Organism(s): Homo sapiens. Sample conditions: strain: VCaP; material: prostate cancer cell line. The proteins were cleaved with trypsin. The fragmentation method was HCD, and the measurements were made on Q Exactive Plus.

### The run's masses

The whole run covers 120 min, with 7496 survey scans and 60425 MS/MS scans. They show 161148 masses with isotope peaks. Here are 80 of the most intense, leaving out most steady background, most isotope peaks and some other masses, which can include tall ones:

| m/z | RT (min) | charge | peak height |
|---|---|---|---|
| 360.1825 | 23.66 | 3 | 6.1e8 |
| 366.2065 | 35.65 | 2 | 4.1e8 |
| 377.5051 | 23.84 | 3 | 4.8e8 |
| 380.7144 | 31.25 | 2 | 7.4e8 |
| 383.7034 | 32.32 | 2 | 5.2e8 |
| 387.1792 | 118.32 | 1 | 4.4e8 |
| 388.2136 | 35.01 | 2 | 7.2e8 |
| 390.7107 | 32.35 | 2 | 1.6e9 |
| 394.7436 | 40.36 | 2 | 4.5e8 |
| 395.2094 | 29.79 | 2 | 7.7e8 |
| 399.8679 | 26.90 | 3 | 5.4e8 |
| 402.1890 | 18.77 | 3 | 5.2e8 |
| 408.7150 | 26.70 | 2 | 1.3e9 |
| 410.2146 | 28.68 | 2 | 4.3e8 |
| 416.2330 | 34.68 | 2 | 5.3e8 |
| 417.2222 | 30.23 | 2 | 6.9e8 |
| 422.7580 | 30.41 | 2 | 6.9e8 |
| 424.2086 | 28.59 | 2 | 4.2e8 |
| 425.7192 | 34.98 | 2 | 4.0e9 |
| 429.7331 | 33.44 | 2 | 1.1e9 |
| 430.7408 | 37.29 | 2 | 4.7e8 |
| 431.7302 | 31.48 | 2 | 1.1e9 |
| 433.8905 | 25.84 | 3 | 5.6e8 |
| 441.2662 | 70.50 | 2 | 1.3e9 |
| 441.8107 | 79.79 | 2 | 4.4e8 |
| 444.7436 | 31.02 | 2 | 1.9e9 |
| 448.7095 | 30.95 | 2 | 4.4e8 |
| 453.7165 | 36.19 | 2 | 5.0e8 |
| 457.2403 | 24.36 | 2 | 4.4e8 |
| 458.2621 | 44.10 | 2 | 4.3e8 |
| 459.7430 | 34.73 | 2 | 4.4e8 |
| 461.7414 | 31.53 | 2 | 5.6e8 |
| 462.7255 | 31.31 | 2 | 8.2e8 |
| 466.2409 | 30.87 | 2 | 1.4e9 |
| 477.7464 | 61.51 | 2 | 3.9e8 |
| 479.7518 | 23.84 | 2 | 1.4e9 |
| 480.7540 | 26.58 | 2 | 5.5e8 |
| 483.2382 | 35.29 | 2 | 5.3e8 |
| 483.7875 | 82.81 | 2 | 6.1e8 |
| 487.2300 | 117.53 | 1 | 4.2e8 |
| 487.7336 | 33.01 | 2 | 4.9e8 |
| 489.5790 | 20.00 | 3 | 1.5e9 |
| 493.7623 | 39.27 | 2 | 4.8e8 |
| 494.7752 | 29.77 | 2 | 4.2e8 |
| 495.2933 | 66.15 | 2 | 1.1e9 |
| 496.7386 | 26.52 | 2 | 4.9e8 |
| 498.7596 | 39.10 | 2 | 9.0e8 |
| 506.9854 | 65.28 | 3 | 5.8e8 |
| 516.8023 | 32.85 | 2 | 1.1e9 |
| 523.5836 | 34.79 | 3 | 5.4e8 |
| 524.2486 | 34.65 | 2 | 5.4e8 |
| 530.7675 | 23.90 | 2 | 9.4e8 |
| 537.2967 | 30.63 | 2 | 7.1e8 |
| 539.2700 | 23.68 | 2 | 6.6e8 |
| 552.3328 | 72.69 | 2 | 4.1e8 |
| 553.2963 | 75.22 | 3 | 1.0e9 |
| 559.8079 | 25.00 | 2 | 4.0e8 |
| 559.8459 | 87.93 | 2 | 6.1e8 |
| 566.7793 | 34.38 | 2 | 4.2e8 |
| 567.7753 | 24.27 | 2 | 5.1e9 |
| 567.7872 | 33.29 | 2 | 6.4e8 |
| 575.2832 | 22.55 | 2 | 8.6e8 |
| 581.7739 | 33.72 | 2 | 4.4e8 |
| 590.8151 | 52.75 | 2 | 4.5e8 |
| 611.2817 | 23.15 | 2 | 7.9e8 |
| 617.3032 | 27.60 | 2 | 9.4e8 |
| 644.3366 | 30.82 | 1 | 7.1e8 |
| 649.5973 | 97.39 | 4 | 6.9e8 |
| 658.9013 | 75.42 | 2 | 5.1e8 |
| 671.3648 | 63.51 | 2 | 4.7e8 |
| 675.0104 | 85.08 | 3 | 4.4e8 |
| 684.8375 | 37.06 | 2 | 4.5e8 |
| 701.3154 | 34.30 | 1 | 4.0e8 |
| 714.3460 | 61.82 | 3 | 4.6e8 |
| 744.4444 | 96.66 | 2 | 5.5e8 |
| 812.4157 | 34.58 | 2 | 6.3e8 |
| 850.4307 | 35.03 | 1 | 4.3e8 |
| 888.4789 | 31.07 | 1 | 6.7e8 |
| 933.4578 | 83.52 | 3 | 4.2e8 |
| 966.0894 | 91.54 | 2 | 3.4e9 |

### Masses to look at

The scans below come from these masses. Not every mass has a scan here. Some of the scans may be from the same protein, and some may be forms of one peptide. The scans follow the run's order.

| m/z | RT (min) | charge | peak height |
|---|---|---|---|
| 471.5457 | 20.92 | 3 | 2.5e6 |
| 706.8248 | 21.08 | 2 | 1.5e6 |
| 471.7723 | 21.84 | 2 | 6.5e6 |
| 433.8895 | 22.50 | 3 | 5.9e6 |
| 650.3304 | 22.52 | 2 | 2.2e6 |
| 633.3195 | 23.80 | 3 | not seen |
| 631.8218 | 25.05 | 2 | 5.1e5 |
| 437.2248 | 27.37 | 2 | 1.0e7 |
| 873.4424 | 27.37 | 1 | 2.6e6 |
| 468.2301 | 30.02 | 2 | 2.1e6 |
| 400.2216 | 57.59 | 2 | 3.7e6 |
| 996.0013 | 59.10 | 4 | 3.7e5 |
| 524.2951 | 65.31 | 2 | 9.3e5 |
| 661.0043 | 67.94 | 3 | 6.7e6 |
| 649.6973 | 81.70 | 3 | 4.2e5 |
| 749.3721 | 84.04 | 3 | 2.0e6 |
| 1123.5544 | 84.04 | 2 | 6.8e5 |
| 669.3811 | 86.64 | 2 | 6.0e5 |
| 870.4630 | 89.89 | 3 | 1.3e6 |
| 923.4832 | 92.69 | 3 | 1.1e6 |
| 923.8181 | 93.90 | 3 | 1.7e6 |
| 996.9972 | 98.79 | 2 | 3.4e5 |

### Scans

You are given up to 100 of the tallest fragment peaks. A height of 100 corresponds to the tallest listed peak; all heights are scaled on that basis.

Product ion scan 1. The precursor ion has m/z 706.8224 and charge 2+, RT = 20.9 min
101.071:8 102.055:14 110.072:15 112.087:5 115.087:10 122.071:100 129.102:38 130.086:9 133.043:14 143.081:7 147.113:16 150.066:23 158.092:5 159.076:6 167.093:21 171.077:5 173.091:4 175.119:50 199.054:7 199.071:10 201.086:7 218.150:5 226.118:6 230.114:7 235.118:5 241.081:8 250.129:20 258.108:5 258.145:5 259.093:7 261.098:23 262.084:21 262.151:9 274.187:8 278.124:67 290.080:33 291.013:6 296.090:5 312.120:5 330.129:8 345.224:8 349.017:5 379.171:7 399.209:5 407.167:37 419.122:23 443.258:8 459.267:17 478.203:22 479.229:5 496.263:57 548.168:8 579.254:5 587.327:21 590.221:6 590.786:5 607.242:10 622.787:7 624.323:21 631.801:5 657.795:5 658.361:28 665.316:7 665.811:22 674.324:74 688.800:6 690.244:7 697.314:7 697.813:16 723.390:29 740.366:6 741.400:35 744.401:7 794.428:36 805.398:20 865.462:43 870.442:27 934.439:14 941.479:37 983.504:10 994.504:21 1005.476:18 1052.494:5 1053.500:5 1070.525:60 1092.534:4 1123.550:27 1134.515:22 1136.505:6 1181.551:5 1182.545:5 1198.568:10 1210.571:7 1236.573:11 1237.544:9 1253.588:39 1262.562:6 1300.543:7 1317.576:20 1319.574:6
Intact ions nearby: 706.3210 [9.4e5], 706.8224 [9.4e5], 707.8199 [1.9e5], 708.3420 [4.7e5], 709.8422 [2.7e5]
Peak labels: 101.071 (immonium Q); 102.055 (immonium E); 110.072 (immonium H); 112.087 (immonium R-NH3); 133.043 (a1); 158.092 (y1-NH3); 175.119 (y1); 262.084 (a2); 262.151 (y2); 290.080 (b2); 312.120 (int. EEA-H2O); 330.129 (int. EEA); 399.209 (y3); 419.122 (b3); 496.263 (y4); 548.168 (b4); 624.323 (y5); 690.244 (b6); 697.813 (parent-H2O^2); 723.390 (y6); 794.428 (y7); 865.462 (y8); 994.504 (y9); 1123.550 (y10)
Peptide call: C[Carbamidomethyl]EEEAAVQPHSR
Chance of being right: 90%
Could also be: n/a
Protein: LIM and calponin homology domains-containing protein 1 (LIMCH1, Q9UPQ0)

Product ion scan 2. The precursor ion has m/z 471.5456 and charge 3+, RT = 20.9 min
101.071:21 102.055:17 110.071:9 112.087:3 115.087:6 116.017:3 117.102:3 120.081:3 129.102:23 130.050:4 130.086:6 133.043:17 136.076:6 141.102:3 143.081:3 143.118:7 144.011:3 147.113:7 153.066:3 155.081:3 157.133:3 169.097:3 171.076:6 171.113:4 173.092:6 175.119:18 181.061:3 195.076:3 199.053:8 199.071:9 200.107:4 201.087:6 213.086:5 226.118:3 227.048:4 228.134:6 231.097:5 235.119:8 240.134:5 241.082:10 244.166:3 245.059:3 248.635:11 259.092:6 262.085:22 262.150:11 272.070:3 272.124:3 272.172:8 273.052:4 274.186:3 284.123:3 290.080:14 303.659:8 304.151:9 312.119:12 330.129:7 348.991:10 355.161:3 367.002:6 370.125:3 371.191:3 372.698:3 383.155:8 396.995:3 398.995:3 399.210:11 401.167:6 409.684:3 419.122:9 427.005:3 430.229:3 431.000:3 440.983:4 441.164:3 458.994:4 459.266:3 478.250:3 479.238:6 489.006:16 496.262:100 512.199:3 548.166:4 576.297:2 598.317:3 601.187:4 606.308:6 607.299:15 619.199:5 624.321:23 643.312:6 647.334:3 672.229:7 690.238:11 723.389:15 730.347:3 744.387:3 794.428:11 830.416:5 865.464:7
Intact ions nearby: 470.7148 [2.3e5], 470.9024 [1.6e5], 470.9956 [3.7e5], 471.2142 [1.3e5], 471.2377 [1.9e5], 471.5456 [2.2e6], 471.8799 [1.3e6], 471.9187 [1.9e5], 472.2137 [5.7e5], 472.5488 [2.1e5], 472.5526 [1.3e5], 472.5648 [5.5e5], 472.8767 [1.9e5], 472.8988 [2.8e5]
Same neutral mass as scan 1, in a different charge state and at about the same time. Shared peaks include scan 1's y1, y2, y3, y4, y5, y6, y7 and y8.
Peak labels: 101.071 (immonium Q); 102.055 (immonium E); 110.071 (immonium H); 112.087 (immonium R-NH3); 115.087 (int. AA-CO); 133.043 (a1); 143.081 (int. AA); 143.118 (int. AV-CO); 171.113 (int. AV); 173.092 (int. EA-CO); 175.119 (y1); 200.107 (y3^2); 201.087 (int. EA); 226.118 (int. QP); 228.134 (int. VQ); 231.097 (int. EE-CO); 235.119 (int. PH); 241.082 (int. EE-H2O); 248.635 (y4^2); 259.092 (int. EE); 262.085 (a2); 262.150 (y2); 272.070 (b2-H2O); 272.124 (int. EAA); 290.080 (b2); 303.659 (y5-H2O^2); 304.151 (y5-NH3^2); 312.119 (int. EEA-H2O); 330.129 (int. EEA); 371.191 (int. EAAV); 399.210 (y3); 401.167 (int. EEAA); 419.122 (b3); 478.250 (y4-H2O); 479.238 (y4-NH3); 496.262 (y4); 548.166 (b4); 601.187 (b5-H2O); 606.308 (y5-H2O); 607.299 (y5-NH3); 619.199 (b5); 624.321 (y5); 672.229 (b6-H2O); 690.238 (b6); 723.389 (y6); 794.428 (y7); 865.464 (y8)
Peptide call: C[Carbamidomethyl]EEEAAVQPHSR
Chance of being right: 99%
Could also be: n/a
Protein: LIM and calponin homology domains-containing protein 1 (LIMCH1, Q9UPQ0)

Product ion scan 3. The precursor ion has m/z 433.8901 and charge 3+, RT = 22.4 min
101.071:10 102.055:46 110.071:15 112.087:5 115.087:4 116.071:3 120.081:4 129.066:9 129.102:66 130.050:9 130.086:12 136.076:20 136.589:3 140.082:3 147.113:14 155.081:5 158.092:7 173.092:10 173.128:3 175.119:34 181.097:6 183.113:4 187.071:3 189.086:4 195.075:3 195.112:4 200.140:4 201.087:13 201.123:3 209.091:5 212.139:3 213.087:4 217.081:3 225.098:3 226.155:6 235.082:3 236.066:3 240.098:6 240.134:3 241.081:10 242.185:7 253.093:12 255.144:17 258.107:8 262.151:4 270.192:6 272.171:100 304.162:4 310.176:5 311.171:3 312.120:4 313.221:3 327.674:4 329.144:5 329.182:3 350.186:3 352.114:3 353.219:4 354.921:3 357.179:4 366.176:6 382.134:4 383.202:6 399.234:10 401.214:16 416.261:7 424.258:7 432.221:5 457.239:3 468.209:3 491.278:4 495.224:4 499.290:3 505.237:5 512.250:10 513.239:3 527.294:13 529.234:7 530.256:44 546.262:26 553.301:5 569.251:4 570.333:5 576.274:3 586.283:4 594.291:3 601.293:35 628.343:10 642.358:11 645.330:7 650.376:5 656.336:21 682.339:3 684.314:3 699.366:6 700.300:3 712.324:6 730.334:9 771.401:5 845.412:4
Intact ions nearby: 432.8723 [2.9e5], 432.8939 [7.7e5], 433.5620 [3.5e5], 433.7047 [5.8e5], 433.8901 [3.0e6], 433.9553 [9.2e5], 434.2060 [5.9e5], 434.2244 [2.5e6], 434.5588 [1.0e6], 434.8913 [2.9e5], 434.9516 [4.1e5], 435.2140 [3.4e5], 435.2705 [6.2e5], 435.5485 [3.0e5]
Peak labels: 101.071 (immonium Q); 102.055 (immonium E); 112.087 (immonium R-NH3); 136.589 (y2^2); 158.092 (y1-NH3); 175.119 (y1); 242.185 (b2); 255.144 (y2-NH3); 272.171 (y2); 311.171 (int. KAE-H2O); 313.221 (b3); 329.144 (int. AEQ); 329.182 (int. KAE); 350.186 (b6^2); 383.202 (y3-H2O); 401.214 (y3); 424.258 (b4-H2O); 457.239 (int. KAEQ); 512.250 (y4-H2O); 530.256 (y4); 553.301 (b5-NH3); 601.293 (y5); 682.339 (b6-NH3); 699.366 (b6); 712.324 (y6-H2O); 730.334 (y6)
Peptide call: LKAEQEAEEPR
Chance of being right: 95%
Could also be: n/a
Protein: SH2 domain-containing protein 4A (SH2D4A, Q9H788)

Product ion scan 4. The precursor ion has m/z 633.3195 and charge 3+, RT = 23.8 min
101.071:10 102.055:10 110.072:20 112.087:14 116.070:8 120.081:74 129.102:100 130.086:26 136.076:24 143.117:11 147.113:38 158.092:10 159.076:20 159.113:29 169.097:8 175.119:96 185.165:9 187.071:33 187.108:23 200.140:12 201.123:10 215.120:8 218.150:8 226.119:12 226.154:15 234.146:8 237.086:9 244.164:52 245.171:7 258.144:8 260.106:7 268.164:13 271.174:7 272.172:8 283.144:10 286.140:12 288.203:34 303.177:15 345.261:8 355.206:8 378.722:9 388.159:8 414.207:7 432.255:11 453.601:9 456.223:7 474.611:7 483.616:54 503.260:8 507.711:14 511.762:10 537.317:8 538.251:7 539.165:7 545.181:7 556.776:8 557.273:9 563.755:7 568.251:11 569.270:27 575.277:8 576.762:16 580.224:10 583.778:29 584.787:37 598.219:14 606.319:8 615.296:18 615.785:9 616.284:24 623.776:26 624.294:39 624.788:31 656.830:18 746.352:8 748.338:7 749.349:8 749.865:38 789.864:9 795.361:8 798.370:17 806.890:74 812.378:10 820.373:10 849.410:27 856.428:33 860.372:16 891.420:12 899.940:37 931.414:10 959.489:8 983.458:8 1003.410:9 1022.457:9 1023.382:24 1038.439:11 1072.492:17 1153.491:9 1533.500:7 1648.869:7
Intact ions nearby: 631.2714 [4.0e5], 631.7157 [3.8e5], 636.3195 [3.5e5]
Peak labels: 102.055 (immonium E); 110.072 (immonium H); 112.087 (immonium R-NH3); 158.092 (y1-NH3); 159.113 (a2); 169.097 (b2-H2O); 175.119 (y1); 187.108 (b2); 268.164 (b3-H2O); 432.255 (y3); 556.776 (y8^2); 557.273 (y8^2 isotope); 606.319 (y9^2); 656.830 (y10^2); 749.865 (y12^2); 798.370 (y13-NH3^2); 806.890 (y13^2); 856.428 (y14^2); 891.420 (y15-NH3^2); 899.940 (y15^2)
Peptide call: VSVNGETVHREEEKER
Chance of being right: 99%
Could also be: n/a
Protein: LIM and calponin homology domains-containing protein 1 (LIMCH1, Q9UPQ0)
Another precursor seems to contribute: DAFASTSEGHDK (2+, m/z 632.78): 147.113 (y1); 187.071 (b2); 456.223 (y4); 860.372 (y8); 931.414 (y9); 1003.410 (b10)

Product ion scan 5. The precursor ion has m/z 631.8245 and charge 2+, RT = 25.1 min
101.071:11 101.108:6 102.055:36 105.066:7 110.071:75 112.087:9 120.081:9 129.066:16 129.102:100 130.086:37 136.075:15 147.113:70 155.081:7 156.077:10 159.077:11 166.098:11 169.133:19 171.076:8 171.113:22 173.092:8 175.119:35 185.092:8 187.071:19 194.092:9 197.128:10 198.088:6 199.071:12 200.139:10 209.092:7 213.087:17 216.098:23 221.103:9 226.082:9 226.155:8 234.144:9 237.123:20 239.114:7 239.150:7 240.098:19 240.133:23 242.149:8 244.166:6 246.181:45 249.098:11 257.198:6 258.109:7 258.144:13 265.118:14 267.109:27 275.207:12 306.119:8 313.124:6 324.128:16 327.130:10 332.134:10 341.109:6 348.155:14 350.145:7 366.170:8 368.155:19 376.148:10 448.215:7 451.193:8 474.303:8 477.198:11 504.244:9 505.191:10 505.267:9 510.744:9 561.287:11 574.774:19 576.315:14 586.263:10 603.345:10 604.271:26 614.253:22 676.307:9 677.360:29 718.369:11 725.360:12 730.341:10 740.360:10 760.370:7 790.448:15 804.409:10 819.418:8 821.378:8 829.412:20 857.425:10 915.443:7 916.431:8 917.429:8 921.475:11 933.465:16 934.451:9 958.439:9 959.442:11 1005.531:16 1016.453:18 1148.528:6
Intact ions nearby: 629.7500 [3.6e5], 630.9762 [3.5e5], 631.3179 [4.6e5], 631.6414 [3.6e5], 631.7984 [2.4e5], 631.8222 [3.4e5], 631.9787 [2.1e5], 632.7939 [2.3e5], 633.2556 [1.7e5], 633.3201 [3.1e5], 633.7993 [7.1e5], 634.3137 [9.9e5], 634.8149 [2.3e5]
Peak labels: 101.108 (immonium K); 102.055 (immonium E); 129.102 (y1-H2O); 130.086 (y1-NH3); 147.113 (y1); 171.113 (b2); 242.149 (b3); 246.181 (y2); 510.744 (y9^2); 561.287 (y5); 574.774 (y11^2); 676.307 (y6); 804.409 (y7); 915.443 (y8-H2O); 916.431 (y8-NH3); 917.429 (y8-NH3 isotope); 1016.453 (b10)
Peptide call: LGASEKDAEDVK with an M+1 precursor
Chance of being right: 99%
Could also be: n/a
Protein: Serine/threonine-protein kinase N2 (PKN2, Q16513)

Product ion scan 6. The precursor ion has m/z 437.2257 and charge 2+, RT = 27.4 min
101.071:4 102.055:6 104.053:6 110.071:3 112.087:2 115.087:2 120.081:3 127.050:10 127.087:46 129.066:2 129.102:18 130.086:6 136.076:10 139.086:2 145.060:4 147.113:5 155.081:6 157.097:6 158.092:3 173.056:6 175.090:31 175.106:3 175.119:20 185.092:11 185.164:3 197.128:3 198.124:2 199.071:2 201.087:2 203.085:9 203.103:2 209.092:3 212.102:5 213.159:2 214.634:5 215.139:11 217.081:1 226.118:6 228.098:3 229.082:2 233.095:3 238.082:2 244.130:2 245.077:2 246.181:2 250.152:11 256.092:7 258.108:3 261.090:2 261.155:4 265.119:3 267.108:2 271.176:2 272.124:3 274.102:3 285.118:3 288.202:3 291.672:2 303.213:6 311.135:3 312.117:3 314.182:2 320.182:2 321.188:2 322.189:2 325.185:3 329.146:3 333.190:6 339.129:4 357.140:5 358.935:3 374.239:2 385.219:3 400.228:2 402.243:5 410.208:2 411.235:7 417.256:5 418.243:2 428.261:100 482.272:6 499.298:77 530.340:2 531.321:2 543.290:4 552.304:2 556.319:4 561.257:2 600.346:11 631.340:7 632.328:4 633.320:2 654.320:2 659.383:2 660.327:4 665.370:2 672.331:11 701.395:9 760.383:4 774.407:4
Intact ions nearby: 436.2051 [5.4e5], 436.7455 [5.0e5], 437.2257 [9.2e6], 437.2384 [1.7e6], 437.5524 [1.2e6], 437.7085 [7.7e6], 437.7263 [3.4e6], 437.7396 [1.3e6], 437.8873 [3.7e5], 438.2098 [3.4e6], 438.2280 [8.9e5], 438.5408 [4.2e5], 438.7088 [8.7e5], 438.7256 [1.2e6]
Peak labels: 112.087 (immonium R-NH3); 145.060 (a2); 158.092 (y1-NH3); 173.056 (b2); 175.119 (y1); 250.152 (y4^2); 256.092 (b3-H2O); 271.176 (y2-NH3); 274.102 (b3); 288.202 (y2); 291.672 (y5-H2O^2); 325.185 (int. PNL); 357.140 (b4-H2O); 385.219 (y3-NH3); 402.243 (y3); 482.272 (y4-NH3); 499.298 (y4); 600.346 (y5); 701.395 (y6)
Peptide call: GDTTPNLR
Chance of being right: 99%
Could also be: n/a
Protein: Ankyrin-3 (ANK3, Q12955)

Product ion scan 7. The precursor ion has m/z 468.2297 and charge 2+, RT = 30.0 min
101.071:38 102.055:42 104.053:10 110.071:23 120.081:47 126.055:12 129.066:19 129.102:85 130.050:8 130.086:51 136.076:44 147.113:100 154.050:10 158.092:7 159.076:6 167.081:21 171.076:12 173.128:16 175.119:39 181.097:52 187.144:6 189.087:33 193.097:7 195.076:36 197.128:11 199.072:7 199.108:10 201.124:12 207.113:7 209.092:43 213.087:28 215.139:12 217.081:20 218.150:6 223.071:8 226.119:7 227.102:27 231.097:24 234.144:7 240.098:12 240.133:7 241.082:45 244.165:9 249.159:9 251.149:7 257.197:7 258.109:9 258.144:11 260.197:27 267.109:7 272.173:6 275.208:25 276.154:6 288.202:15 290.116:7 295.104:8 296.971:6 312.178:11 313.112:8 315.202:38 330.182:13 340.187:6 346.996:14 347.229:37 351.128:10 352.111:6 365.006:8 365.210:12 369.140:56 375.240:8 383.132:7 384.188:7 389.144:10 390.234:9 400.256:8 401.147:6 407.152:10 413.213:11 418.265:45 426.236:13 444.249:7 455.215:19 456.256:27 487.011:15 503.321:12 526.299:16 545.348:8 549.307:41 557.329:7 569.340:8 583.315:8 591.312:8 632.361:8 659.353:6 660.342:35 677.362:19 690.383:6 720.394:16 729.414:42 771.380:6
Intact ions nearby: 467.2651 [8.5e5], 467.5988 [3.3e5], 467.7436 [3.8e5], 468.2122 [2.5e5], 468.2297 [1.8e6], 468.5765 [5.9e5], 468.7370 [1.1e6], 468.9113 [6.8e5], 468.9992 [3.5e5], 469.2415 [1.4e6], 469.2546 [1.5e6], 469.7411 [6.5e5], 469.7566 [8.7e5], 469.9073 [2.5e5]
Peak labels: 101.071 (immonium Q); 102.055 (a1); 104.053 (immonium M); 129.102 (y1-H2O); 130.086 (y1-NH3); 147.113 (y1); 201.124 (y4-NH3^2); 231.097 (a2); 241.082 (b2-H2O); 260.197 (y2); 290.116 (int. MAS); 330.182 (y6-H2O^2); 347.229 (y3); 369.140 (b3-H2O); 400.256 (y4-H2O); 418.265 (y4); 549.307 (y5); 659.353 (y6-H2O); 660.342 (y6-NH3); 677.362 (y6)
Peptide call: EEQMASIK
Chance of being right: 99%
Could also be: n/a
Protein: Inhibitor of growth protein 3 (ING3, Q9NXR8)

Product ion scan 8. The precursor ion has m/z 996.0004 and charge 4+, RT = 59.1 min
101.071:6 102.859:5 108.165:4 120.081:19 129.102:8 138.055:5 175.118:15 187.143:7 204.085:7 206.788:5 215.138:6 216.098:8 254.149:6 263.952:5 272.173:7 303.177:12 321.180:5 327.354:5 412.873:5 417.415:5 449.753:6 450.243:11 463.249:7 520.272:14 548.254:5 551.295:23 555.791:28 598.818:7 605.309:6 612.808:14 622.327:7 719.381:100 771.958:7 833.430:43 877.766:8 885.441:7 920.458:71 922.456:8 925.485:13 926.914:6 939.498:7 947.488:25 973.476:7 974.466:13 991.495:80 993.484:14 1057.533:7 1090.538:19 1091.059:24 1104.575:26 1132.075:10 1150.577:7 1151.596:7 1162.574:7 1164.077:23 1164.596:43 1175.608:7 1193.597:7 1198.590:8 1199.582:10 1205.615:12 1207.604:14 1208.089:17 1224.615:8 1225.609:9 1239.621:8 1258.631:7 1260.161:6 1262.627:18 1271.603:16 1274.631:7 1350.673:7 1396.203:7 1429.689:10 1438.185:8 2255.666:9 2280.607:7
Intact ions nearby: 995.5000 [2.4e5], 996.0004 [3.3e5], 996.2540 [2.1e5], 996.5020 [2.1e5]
Peak labels: none
Peptide call: unidentified

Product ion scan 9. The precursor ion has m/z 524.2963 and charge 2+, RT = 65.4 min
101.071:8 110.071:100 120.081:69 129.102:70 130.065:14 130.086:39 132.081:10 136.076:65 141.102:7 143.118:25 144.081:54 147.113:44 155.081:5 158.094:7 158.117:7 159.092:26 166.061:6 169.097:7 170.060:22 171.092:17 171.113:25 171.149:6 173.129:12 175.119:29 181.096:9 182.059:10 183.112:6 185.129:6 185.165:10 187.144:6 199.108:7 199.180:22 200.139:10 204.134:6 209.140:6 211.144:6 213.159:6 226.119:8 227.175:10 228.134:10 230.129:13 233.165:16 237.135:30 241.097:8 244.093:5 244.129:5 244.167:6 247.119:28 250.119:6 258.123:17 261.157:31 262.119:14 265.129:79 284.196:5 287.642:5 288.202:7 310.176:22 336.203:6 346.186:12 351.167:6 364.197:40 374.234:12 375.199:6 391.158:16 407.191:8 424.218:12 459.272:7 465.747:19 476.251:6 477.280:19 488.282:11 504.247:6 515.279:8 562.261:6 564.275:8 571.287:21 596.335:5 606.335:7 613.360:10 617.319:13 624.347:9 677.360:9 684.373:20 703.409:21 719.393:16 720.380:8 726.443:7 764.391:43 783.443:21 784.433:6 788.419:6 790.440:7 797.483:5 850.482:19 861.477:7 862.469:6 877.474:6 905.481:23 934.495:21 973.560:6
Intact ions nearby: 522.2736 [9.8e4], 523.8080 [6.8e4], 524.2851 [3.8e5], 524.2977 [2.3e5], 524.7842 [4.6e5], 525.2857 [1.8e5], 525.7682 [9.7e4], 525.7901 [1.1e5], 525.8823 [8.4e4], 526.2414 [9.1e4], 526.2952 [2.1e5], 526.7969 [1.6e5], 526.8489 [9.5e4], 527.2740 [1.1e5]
Peak labels: 120.081 (immonium F); 129.102 (y1-H2O); 130.086 (y1-NH3); 143.118 (a2); 147.113 (y1); 171.113 (b2); 244.129 (y2-NH3); 261.157 (y2); 284.196 (b3); 374.234 (y3); 391.158 (int. FEN); 488.282 (y4); 504.247 (int. IFEN); 617.319 (y5); 764.391 (y6); 877.474 (y7); 934.495 (y8)
Peptide call: LGIFENLNK
Chance of being right: 99%
Could also be: n/a
Protein: Phosphatidylinositol-3-phosphate phosphatase MTMR1 (MTMR1, Q13613)

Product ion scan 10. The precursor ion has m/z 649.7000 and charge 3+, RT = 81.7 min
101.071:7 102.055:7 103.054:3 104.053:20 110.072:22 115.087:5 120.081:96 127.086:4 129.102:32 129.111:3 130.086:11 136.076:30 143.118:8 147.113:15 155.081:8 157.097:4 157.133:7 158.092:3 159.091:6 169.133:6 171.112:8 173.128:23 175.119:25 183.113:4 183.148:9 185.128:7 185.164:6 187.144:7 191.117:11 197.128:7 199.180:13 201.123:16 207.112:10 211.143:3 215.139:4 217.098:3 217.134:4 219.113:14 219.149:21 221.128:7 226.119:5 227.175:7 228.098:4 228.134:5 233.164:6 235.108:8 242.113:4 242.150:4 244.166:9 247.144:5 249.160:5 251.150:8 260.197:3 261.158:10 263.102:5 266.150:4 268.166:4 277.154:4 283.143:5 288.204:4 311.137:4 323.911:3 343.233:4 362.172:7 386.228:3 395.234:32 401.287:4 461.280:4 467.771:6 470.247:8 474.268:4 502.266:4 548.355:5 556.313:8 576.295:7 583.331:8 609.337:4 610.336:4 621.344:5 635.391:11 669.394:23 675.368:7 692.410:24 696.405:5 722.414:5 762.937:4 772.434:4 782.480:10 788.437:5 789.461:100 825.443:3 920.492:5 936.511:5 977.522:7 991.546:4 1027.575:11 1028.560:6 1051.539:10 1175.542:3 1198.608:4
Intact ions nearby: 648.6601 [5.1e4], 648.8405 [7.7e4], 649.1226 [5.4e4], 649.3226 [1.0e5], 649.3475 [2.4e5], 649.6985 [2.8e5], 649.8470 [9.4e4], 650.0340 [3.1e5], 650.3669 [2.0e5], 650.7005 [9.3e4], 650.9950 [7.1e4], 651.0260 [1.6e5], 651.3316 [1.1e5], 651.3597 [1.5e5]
Peak labels: 102.055 (immonium E); 104.053 (immonium M); 120.081 (immonium F); 127.086 (int. PG-CO); 155.081 (int. PG); 158.092 (y1-NH3); 173.128 (int. LS-CO); 175.119 (y1); 183.113 (b2-NH3); 199.180 (int. LL-CO); 201.123 (int. LS); 207.112 (int. SF-CO); 217.098 (int. SF-H2O); 227.175 (int. LL); 233.164 (int. FL-CO); 235.108 (int. SF); 242.113 (int. PGS); 261.158 (int. FL); 288.204 (y2); 386.228 (y7-H2O^2); 395.234 (y7^2); 401.287 (y3); 502.266 (int. PGSFL); 548.355 (y4); 556.313 (b5); 635.391 (y5); 669.394 (b6); 692.410 (y6); 772.434 (y7-NH3); 782.480 (b7); 789.461 (y7); 920.492 (y8); 977.522 (y9); 1027.575 (b10)
Peptide call: KANELLLSTGMPGSFLIR
Chance of being right: 99%
Could also be: n/a
Protein: SH2 domain-containing protein 4A (SH2D4A, Q9H788)

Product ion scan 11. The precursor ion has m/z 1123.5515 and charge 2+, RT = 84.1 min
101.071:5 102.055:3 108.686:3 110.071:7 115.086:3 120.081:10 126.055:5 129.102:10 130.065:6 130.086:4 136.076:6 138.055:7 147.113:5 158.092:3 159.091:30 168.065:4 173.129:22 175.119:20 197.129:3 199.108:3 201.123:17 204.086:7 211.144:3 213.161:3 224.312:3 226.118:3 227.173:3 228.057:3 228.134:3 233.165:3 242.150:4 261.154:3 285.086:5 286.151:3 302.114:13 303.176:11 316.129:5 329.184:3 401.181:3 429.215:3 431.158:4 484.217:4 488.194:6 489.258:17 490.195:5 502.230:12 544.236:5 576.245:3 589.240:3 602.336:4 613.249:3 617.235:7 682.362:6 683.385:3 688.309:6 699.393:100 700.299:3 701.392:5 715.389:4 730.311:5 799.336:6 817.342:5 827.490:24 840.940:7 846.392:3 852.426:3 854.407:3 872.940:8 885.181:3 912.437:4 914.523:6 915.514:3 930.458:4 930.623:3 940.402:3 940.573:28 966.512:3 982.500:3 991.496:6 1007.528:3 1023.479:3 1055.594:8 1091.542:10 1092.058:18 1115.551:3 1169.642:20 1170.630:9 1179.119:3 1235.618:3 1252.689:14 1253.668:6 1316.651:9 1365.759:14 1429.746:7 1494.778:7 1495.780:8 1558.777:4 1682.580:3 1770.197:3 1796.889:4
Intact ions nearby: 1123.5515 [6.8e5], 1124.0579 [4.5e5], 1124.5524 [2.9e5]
Peak labels: 101.071 (immonium Q); 102.055 (immonium E); 158.092 (y1-NH3); 159.091 (immonium W); 173.129 (a2); 175.119 (y1); 201.123 (b2); 211.144 (int. PI); 286.151 (y2-NH3); 302.114 (int. WD); 303.176 (y2); 316.129 (int. WE); 401.181 (int. VWD); 429.215 (int. WEL); 431.158 (int. DWE); 484.217 (b4-H2O); 488.194 (int. WDW); 489.258 (y3); 490.195 (int. LM[Oxidation]ND); 502.230 (b4); 544.236 (int. DWEL); 576.245 (int. WELM[Oxidation]); 602.336 (y4); 617.235 (int. WDWE); 682.362 (y5-NH3); 683.385 (y11-CH4SO^2); 688.309 (b5); 699.393 (y5); 715.389 (y11^2); 799.336 (b6-H2O); 817.342 (b6); 827.490 (y6); 840.940 (y13-CH4SO^2); 872.940 (y13^2); 912.437 (b7-H2O); 930.458 (y14^2); 940.573 (y7); 991.496 (y15-CH4SO^2); 1023.479 (y15^2); 1055.594 (y8); 1169.642 (y9); 1365.759 (y11-CH4SO); 1429.746 (y11); 1558.777 (y12)
Peptide call: TVWDWELM[Oxidation]NDIKPIWQR
Chance of being right: 99%
Could also be: n/a
Protein: Endoplasmin (HSP90B1, P14625)

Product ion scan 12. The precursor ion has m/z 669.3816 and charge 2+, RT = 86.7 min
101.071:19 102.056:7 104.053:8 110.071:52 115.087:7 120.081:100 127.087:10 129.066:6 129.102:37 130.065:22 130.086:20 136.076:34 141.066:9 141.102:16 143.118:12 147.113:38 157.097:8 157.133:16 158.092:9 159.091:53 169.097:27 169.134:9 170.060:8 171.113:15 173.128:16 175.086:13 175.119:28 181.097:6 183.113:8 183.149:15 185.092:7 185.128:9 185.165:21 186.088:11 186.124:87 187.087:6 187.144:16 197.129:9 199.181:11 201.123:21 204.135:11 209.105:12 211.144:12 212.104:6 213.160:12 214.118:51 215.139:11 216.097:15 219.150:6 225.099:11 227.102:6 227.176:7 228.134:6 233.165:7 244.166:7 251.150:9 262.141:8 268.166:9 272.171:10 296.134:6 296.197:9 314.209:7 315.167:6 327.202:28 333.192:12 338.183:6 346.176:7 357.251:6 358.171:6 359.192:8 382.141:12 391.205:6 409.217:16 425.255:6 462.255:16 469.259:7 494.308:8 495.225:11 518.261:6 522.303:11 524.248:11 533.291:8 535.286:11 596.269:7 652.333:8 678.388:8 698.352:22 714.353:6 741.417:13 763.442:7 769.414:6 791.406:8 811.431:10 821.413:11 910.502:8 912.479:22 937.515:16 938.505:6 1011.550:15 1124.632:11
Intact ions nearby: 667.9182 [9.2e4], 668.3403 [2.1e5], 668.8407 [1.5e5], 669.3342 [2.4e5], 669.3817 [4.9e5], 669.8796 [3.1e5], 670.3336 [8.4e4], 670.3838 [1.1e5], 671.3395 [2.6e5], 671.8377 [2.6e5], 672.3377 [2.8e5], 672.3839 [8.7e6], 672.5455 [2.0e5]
Peak labels: 129.102 (y1-H2O); 130.086 (y1-NH3); 136.076 (immonium Y); 147.113 (y1); 159.091 (immonium W); 186.124 (a2); 204.135 (y2); 214.118 (b2); 296.197 (int. LVT-H2O); 314.209 (int. LVT); 327.202 (b3); 495.225 (int. IYW[Dioxidation]); 518.261 (y4-NH3); 535.286 (y4); 596.269 (int. TIYW[Dioxidation]); 698.352 (y5); 811.431 (y6); 912.479 (y7); 1011.550 (y8); 1124.632 (y9)
Peptide call: NVLVTIYW[Dioxidation]LGK
Chance of being right: 90%
Could also be: n/a
Protein: LIM and calponin homology domains-containing protein 1 (LIMCH1, Q9UPQ0)

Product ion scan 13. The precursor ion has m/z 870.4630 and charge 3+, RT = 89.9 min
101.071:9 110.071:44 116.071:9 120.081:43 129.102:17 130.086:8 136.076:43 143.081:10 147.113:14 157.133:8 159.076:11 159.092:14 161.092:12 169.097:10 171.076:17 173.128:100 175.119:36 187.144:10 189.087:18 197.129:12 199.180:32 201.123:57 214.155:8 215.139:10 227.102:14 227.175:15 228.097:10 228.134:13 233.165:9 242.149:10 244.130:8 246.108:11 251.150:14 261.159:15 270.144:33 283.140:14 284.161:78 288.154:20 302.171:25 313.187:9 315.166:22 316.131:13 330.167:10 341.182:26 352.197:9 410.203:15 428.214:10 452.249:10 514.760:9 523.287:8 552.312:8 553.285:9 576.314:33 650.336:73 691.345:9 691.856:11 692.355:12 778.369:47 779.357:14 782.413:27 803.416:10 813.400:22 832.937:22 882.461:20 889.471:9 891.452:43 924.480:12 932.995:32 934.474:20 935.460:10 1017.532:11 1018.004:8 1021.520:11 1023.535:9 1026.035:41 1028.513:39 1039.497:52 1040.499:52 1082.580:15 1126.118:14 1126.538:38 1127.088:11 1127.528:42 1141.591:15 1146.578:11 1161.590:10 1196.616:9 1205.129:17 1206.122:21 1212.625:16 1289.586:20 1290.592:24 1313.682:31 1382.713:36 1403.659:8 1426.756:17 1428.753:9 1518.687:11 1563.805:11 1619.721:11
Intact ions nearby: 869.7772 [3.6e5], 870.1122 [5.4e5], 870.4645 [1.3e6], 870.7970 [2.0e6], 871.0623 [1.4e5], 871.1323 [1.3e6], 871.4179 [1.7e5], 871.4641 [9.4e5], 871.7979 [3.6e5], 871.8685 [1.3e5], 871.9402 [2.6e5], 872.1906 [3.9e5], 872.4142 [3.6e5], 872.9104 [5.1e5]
Peak labels: 110.071 (immonium H); 159.092 (immonium W); 173.128 (a2); 175.119 (y1); 201.123 (b2); 228.097 (int. SAS-H2O); 246.108 (int. SAS); 270.144 (b3-H2O); 288.154 (b3); 315.166 (int. NSL); 341.182 (b4-H2O); 352.197 (int. LTH); 428.214 (b5-H2O); 514.760 (y9^2); 576.314 (y5); 691.345 (y6); 778.369 (y7); 782.413 (y14^2); 832.937 (y15^2); 889.471 (y16^2); 891.452 (y8); 924.480 (y17-NH3^2); 932.995 (y17^2); 1017.532 (b19^2); 1026.035 (y18^2); 1028.513 (y9); 1082.580 (y19^2); 1141.591 (y10); 1196.616 (y22-NH3^2); 1205.129 (y22^2); 1212.625 (y11); 1313.682 (y12); 1426.756 (y13); 1563.805 (y14)
Peptide call: SLSASLWSLTHLTALHLSDNSLSR
Chance of being right: 99%
Could also be: n/a
Protein: CCR4-NOT transcription complex subunit 6 (CNOT6, Q9ULM6)
Another precursor seems to contribute: STLINSLFLTDLYSPEYPGPSHR (3+, m/z 869.78): 189.087 (b2); 302.171 (b3); 553.285 (y5); 650.336 (y6); 813.400 (y7); 1039.497 (y9); 1289.586 (y11)

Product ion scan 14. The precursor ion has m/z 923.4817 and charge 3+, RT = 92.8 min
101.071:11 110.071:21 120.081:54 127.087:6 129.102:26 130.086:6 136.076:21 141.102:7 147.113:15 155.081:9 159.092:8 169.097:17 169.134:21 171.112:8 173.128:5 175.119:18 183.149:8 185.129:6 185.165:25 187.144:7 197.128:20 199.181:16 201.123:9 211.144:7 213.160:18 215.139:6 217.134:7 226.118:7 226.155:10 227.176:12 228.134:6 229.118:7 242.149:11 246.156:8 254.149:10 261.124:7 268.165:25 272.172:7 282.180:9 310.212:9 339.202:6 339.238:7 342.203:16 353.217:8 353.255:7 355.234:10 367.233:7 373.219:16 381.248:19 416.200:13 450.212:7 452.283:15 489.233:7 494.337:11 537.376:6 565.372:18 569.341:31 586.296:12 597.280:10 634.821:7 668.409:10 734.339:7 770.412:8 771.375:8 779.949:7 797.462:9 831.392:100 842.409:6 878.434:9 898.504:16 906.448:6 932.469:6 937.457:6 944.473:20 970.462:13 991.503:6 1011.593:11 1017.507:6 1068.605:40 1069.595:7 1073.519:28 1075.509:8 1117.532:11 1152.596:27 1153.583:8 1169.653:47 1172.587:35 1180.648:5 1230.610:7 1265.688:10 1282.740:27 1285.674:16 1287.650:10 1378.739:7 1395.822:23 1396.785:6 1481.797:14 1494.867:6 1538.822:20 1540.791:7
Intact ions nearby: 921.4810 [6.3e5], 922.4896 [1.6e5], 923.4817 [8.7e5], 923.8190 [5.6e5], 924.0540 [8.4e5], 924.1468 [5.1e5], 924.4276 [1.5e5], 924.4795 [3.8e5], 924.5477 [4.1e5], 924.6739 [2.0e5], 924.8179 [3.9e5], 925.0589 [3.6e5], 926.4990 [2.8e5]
Peak labels: 101.071 (immonium Q); 110.071 (immonium H); 120.081 (immonium F); 175.119 (y1); 185.165 (a2); 213.160 (b2); 226.118 (int. GPA); 254.149 (int. GPV); 268.165 (int. LGP); 310.212 (int. PVI); 342.203 (b3); 367.233 (int. LGPV); 416.200 (y7^2); 450.212 (y4); 489.233 (b4); 597.280 (y5); 634.821 (y11-NH3^2); 734.339 (y6); 771.375 (b8); 831.392 (y7); 842.409 (b9); 944.473 (y8); 970.462 (b10); 1073.519 (y9); 1117.532 (b11); 1172.587 (y10); 1230.610 (b12); 1285.674 (y11); 1287.650 (b13); 1481.797 (y13); 1538.822 (y14)
Peptide call: LVEM[Oxidation]GPAGAQFLGPVIVEIPHFGSMR
Chance of being right: 99%
Could also be: n/a
Protein: Ankyrin-3 (ANK3, Q12955)

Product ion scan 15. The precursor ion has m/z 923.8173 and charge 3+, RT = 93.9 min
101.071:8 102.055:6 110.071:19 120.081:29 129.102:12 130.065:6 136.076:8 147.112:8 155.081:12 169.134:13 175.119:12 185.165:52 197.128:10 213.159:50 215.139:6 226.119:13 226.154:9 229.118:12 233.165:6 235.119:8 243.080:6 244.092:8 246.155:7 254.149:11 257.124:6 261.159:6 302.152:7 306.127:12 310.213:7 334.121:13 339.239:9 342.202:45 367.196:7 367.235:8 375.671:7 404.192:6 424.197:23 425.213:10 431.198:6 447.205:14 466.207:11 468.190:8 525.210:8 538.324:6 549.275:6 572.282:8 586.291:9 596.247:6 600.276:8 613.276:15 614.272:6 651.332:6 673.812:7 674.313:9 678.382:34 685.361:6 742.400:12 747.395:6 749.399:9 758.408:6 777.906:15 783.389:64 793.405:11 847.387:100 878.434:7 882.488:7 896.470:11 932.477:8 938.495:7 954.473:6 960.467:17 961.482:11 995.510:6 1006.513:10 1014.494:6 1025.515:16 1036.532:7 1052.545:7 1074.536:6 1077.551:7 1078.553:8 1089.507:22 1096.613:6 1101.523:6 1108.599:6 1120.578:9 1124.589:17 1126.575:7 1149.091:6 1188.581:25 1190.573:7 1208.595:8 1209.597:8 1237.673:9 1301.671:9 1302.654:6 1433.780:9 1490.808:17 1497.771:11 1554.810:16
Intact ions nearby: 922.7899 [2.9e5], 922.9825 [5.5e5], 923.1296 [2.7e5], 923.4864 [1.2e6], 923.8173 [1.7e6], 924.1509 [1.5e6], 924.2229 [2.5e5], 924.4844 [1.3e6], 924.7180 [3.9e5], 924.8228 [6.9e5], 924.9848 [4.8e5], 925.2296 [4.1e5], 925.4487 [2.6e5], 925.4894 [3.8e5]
Peak labels: 101.071 (immonium Q); 102.055 (immonium E); 110.071 (immonium H); 120.081 (immonium F); 155.081 (int. GP); 169.134 (int. PV-CO); 175.119 (y1); 185.165 (a2); 197.128 (int. PV); 213.159 (b2); 226.119 (int. GPA); 229.118 (int. VE); 233.165 (int. FL-CO); 235.119 (int. PH); 254.149 (int. GPV); 257.124 (int. GAQ); 261.159 (int. FL); 310.213 (int. PVI); 342.202 (b3); 367.235 (int. LGPV); 375.671 (y6^2); 404.192 (int. GAQF); 424.197 (y7^2); 425.213 (int. PAGAQ); 466.207 (y4); 538.324 (int. PVIVE); 549.275 (y5-CH4SO); 572.282 (int. PAGAQF); 596.247 (y5-NH3); 613.276 (y5); 651.332 (y11^2); 749.399 (y13^2); 777.906 (y14^2); 783.389 (y7-CH4SO); 847.387 (y7); 896.470 (y8-CH4SO); 954.473 (b10); 960.467 (y8); 1025.515 (y9-CH4SO); 1089.507 (y9); 1124.589 (y10-CH4SO); 1188.581 (y10); 1237.673 (y11-CH4SO); 1301.671 (y11); 1433.780 (y13-CH4SO); 1490.808 (y14-CH4SO); 1497.771 (y13); 1554.810 (y14)
Peptide call: LVEMGPAGAQFLGPVIVEIPHFGSM[Oxidation]R with an M+1 precursor
Chance of being right: 45%
Could also be: LVEMGPAGAQ[Deamidated]FLGPVIVEIPHFGSM[Oxidation]R 35%; none of these 20%
The 1 Da shift has two readings: isotope or deamidation.
Protein: Ankyrin-3 (ANK3, Q12955), if the peptide is right

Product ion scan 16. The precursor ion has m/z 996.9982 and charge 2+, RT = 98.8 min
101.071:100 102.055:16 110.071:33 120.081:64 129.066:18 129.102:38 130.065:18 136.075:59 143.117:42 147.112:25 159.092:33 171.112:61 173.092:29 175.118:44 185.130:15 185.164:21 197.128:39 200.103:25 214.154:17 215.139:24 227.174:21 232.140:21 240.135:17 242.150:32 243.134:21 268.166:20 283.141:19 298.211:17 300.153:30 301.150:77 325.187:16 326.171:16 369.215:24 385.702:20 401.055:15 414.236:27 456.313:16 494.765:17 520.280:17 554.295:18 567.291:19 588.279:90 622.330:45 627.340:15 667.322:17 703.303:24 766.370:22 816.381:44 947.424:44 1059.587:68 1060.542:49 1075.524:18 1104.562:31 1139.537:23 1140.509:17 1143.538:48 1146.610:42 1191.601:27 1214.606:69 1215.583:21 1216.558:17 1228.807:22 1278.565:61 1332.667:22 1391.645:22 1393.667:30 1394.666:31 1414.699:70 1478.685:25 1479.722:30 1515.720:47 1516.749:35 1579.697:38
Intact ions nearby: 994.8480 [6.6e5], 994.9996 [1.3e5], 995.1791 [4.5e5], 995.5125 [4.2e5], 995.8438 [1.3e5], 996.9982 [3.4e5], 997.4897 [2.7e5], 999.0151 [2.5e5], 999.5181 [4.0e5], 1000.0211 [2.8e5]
Peak labels: 101.071 (immonium Q); 136.075 (immonium Y); 173.092 (b2); 175.118 (y1); 283.141 (b3-H2O); 301.150 (b3); 414.236 (b4); 588.279 (y4); 703.303 (y5); 816.381 (y6); 947.424 (y7); 1278.565 (y10); 1391.645 (y11); 1414.699 (y12-CH4SO); 1478.685 (y12)
Peptide call: TAQLTSLAM[Oxidation]LMLDSYYR
Chance of being right: 98%
Could also be: n/a
Protein: Phosphatidylinositol-3-phosphate phosphatase MTMR1 (MTMR1, Q13613)

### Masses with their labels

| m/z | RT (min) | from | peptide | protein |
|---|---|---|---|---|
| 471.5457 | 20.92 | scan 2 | C[Carbamidomethyl]EEEAAVQPHSR | LIMCH1 |
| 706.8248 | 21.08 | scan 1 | C[Carbamidomethyl]EEEAAVQPHSR | LIMCH1 |
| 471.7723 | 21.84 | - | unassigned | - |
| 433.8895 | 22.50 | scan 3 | LKAEQEAEEPR | SH2D4A |
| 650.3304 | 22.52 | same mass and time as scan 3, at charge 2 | LKAEQEAEEPR | SH2D4A |
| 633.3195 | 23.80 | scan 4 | VSVNGETVHREEEKER | LIMCH1 |
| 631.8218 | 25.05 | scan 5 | LGASEKDAEDVK with an M+1 precursor | PKN2 |
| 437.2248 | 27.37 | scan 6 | GDTTPNLR | ANK3 |
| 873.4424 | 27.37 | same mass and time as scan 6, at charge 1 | GDTTPNLR | ANK3 |
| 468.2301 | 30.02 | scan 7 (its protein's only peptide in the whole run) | EEQMASIK | ING3 (rests on one peptide) |
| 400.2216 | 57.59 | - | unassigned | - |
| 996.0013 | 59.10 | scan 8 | unassigned | - |
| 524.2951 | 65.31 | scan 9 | LGIFENLNK | MTMR1 |
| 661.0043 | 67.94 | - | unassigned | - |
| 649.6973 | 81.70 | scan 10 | KANELLLSTGMPGSFLIR | SH2D4A |
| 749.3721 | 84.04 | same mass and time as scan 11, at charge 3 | TVWDWELM[Oxidation]NDIKPIWQR | HSP90B1 |
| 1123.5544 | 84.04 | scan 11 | TVWDWELM[Oxidation]NDIKPIWQR | HSP90B1 |
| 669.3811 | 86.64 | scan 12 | NVLVTIYW[Dioxidation]LGK | LIMCH1 |
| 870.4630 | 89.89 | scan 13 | SLSASLWSLTHLTALHLSDNSLSR | CNOT6 |
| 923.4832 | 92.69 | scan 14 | LVEM[Oxidation]GPAGAQFLGPVIVEIPHFGSMR | ANK3 |
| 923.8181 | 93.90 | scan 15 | LVEMGPAGAQFLGPVIVEIPHFGSM[Oxidation]R with an M+1 precursor (only a guess) | ANK3, if the peptide is right |
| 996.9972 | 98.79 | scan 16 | TAQLTSLAM[Oxidation]LMLDSYYR | MTMR1 |

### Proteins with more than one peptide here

- Scans 1, 2, 4 and 12: 3 peptides of LIM and calponin homology domains-containing protein 1 (LIMCH1, Q9UPQ0). These scans cover residues 125-135, 333-344 and 560-575 of its 1083 residues.
- Scans 3 and 10: 2 peptides of SH2 domain-containing protein 4A (SH2D4A, Q9H788). These scans cover residues 104-114 and 356-373 of its 454 residues.
- Scans 6 and 14: 2 peptides of Ankyrin-3 (ANK3, Q12955). These scans cover residues 1046-1071 and 1236-1243 of its 4377 residues. Scan 15 may belong here too.
- Scans 9 and 16: 2 peptides of Phosphatidylinositol-3-phosphate phosphatase MTMR1 (MTMR1, Q13613). These scans cover residues 194-202 and 445-461 of its 665 residues.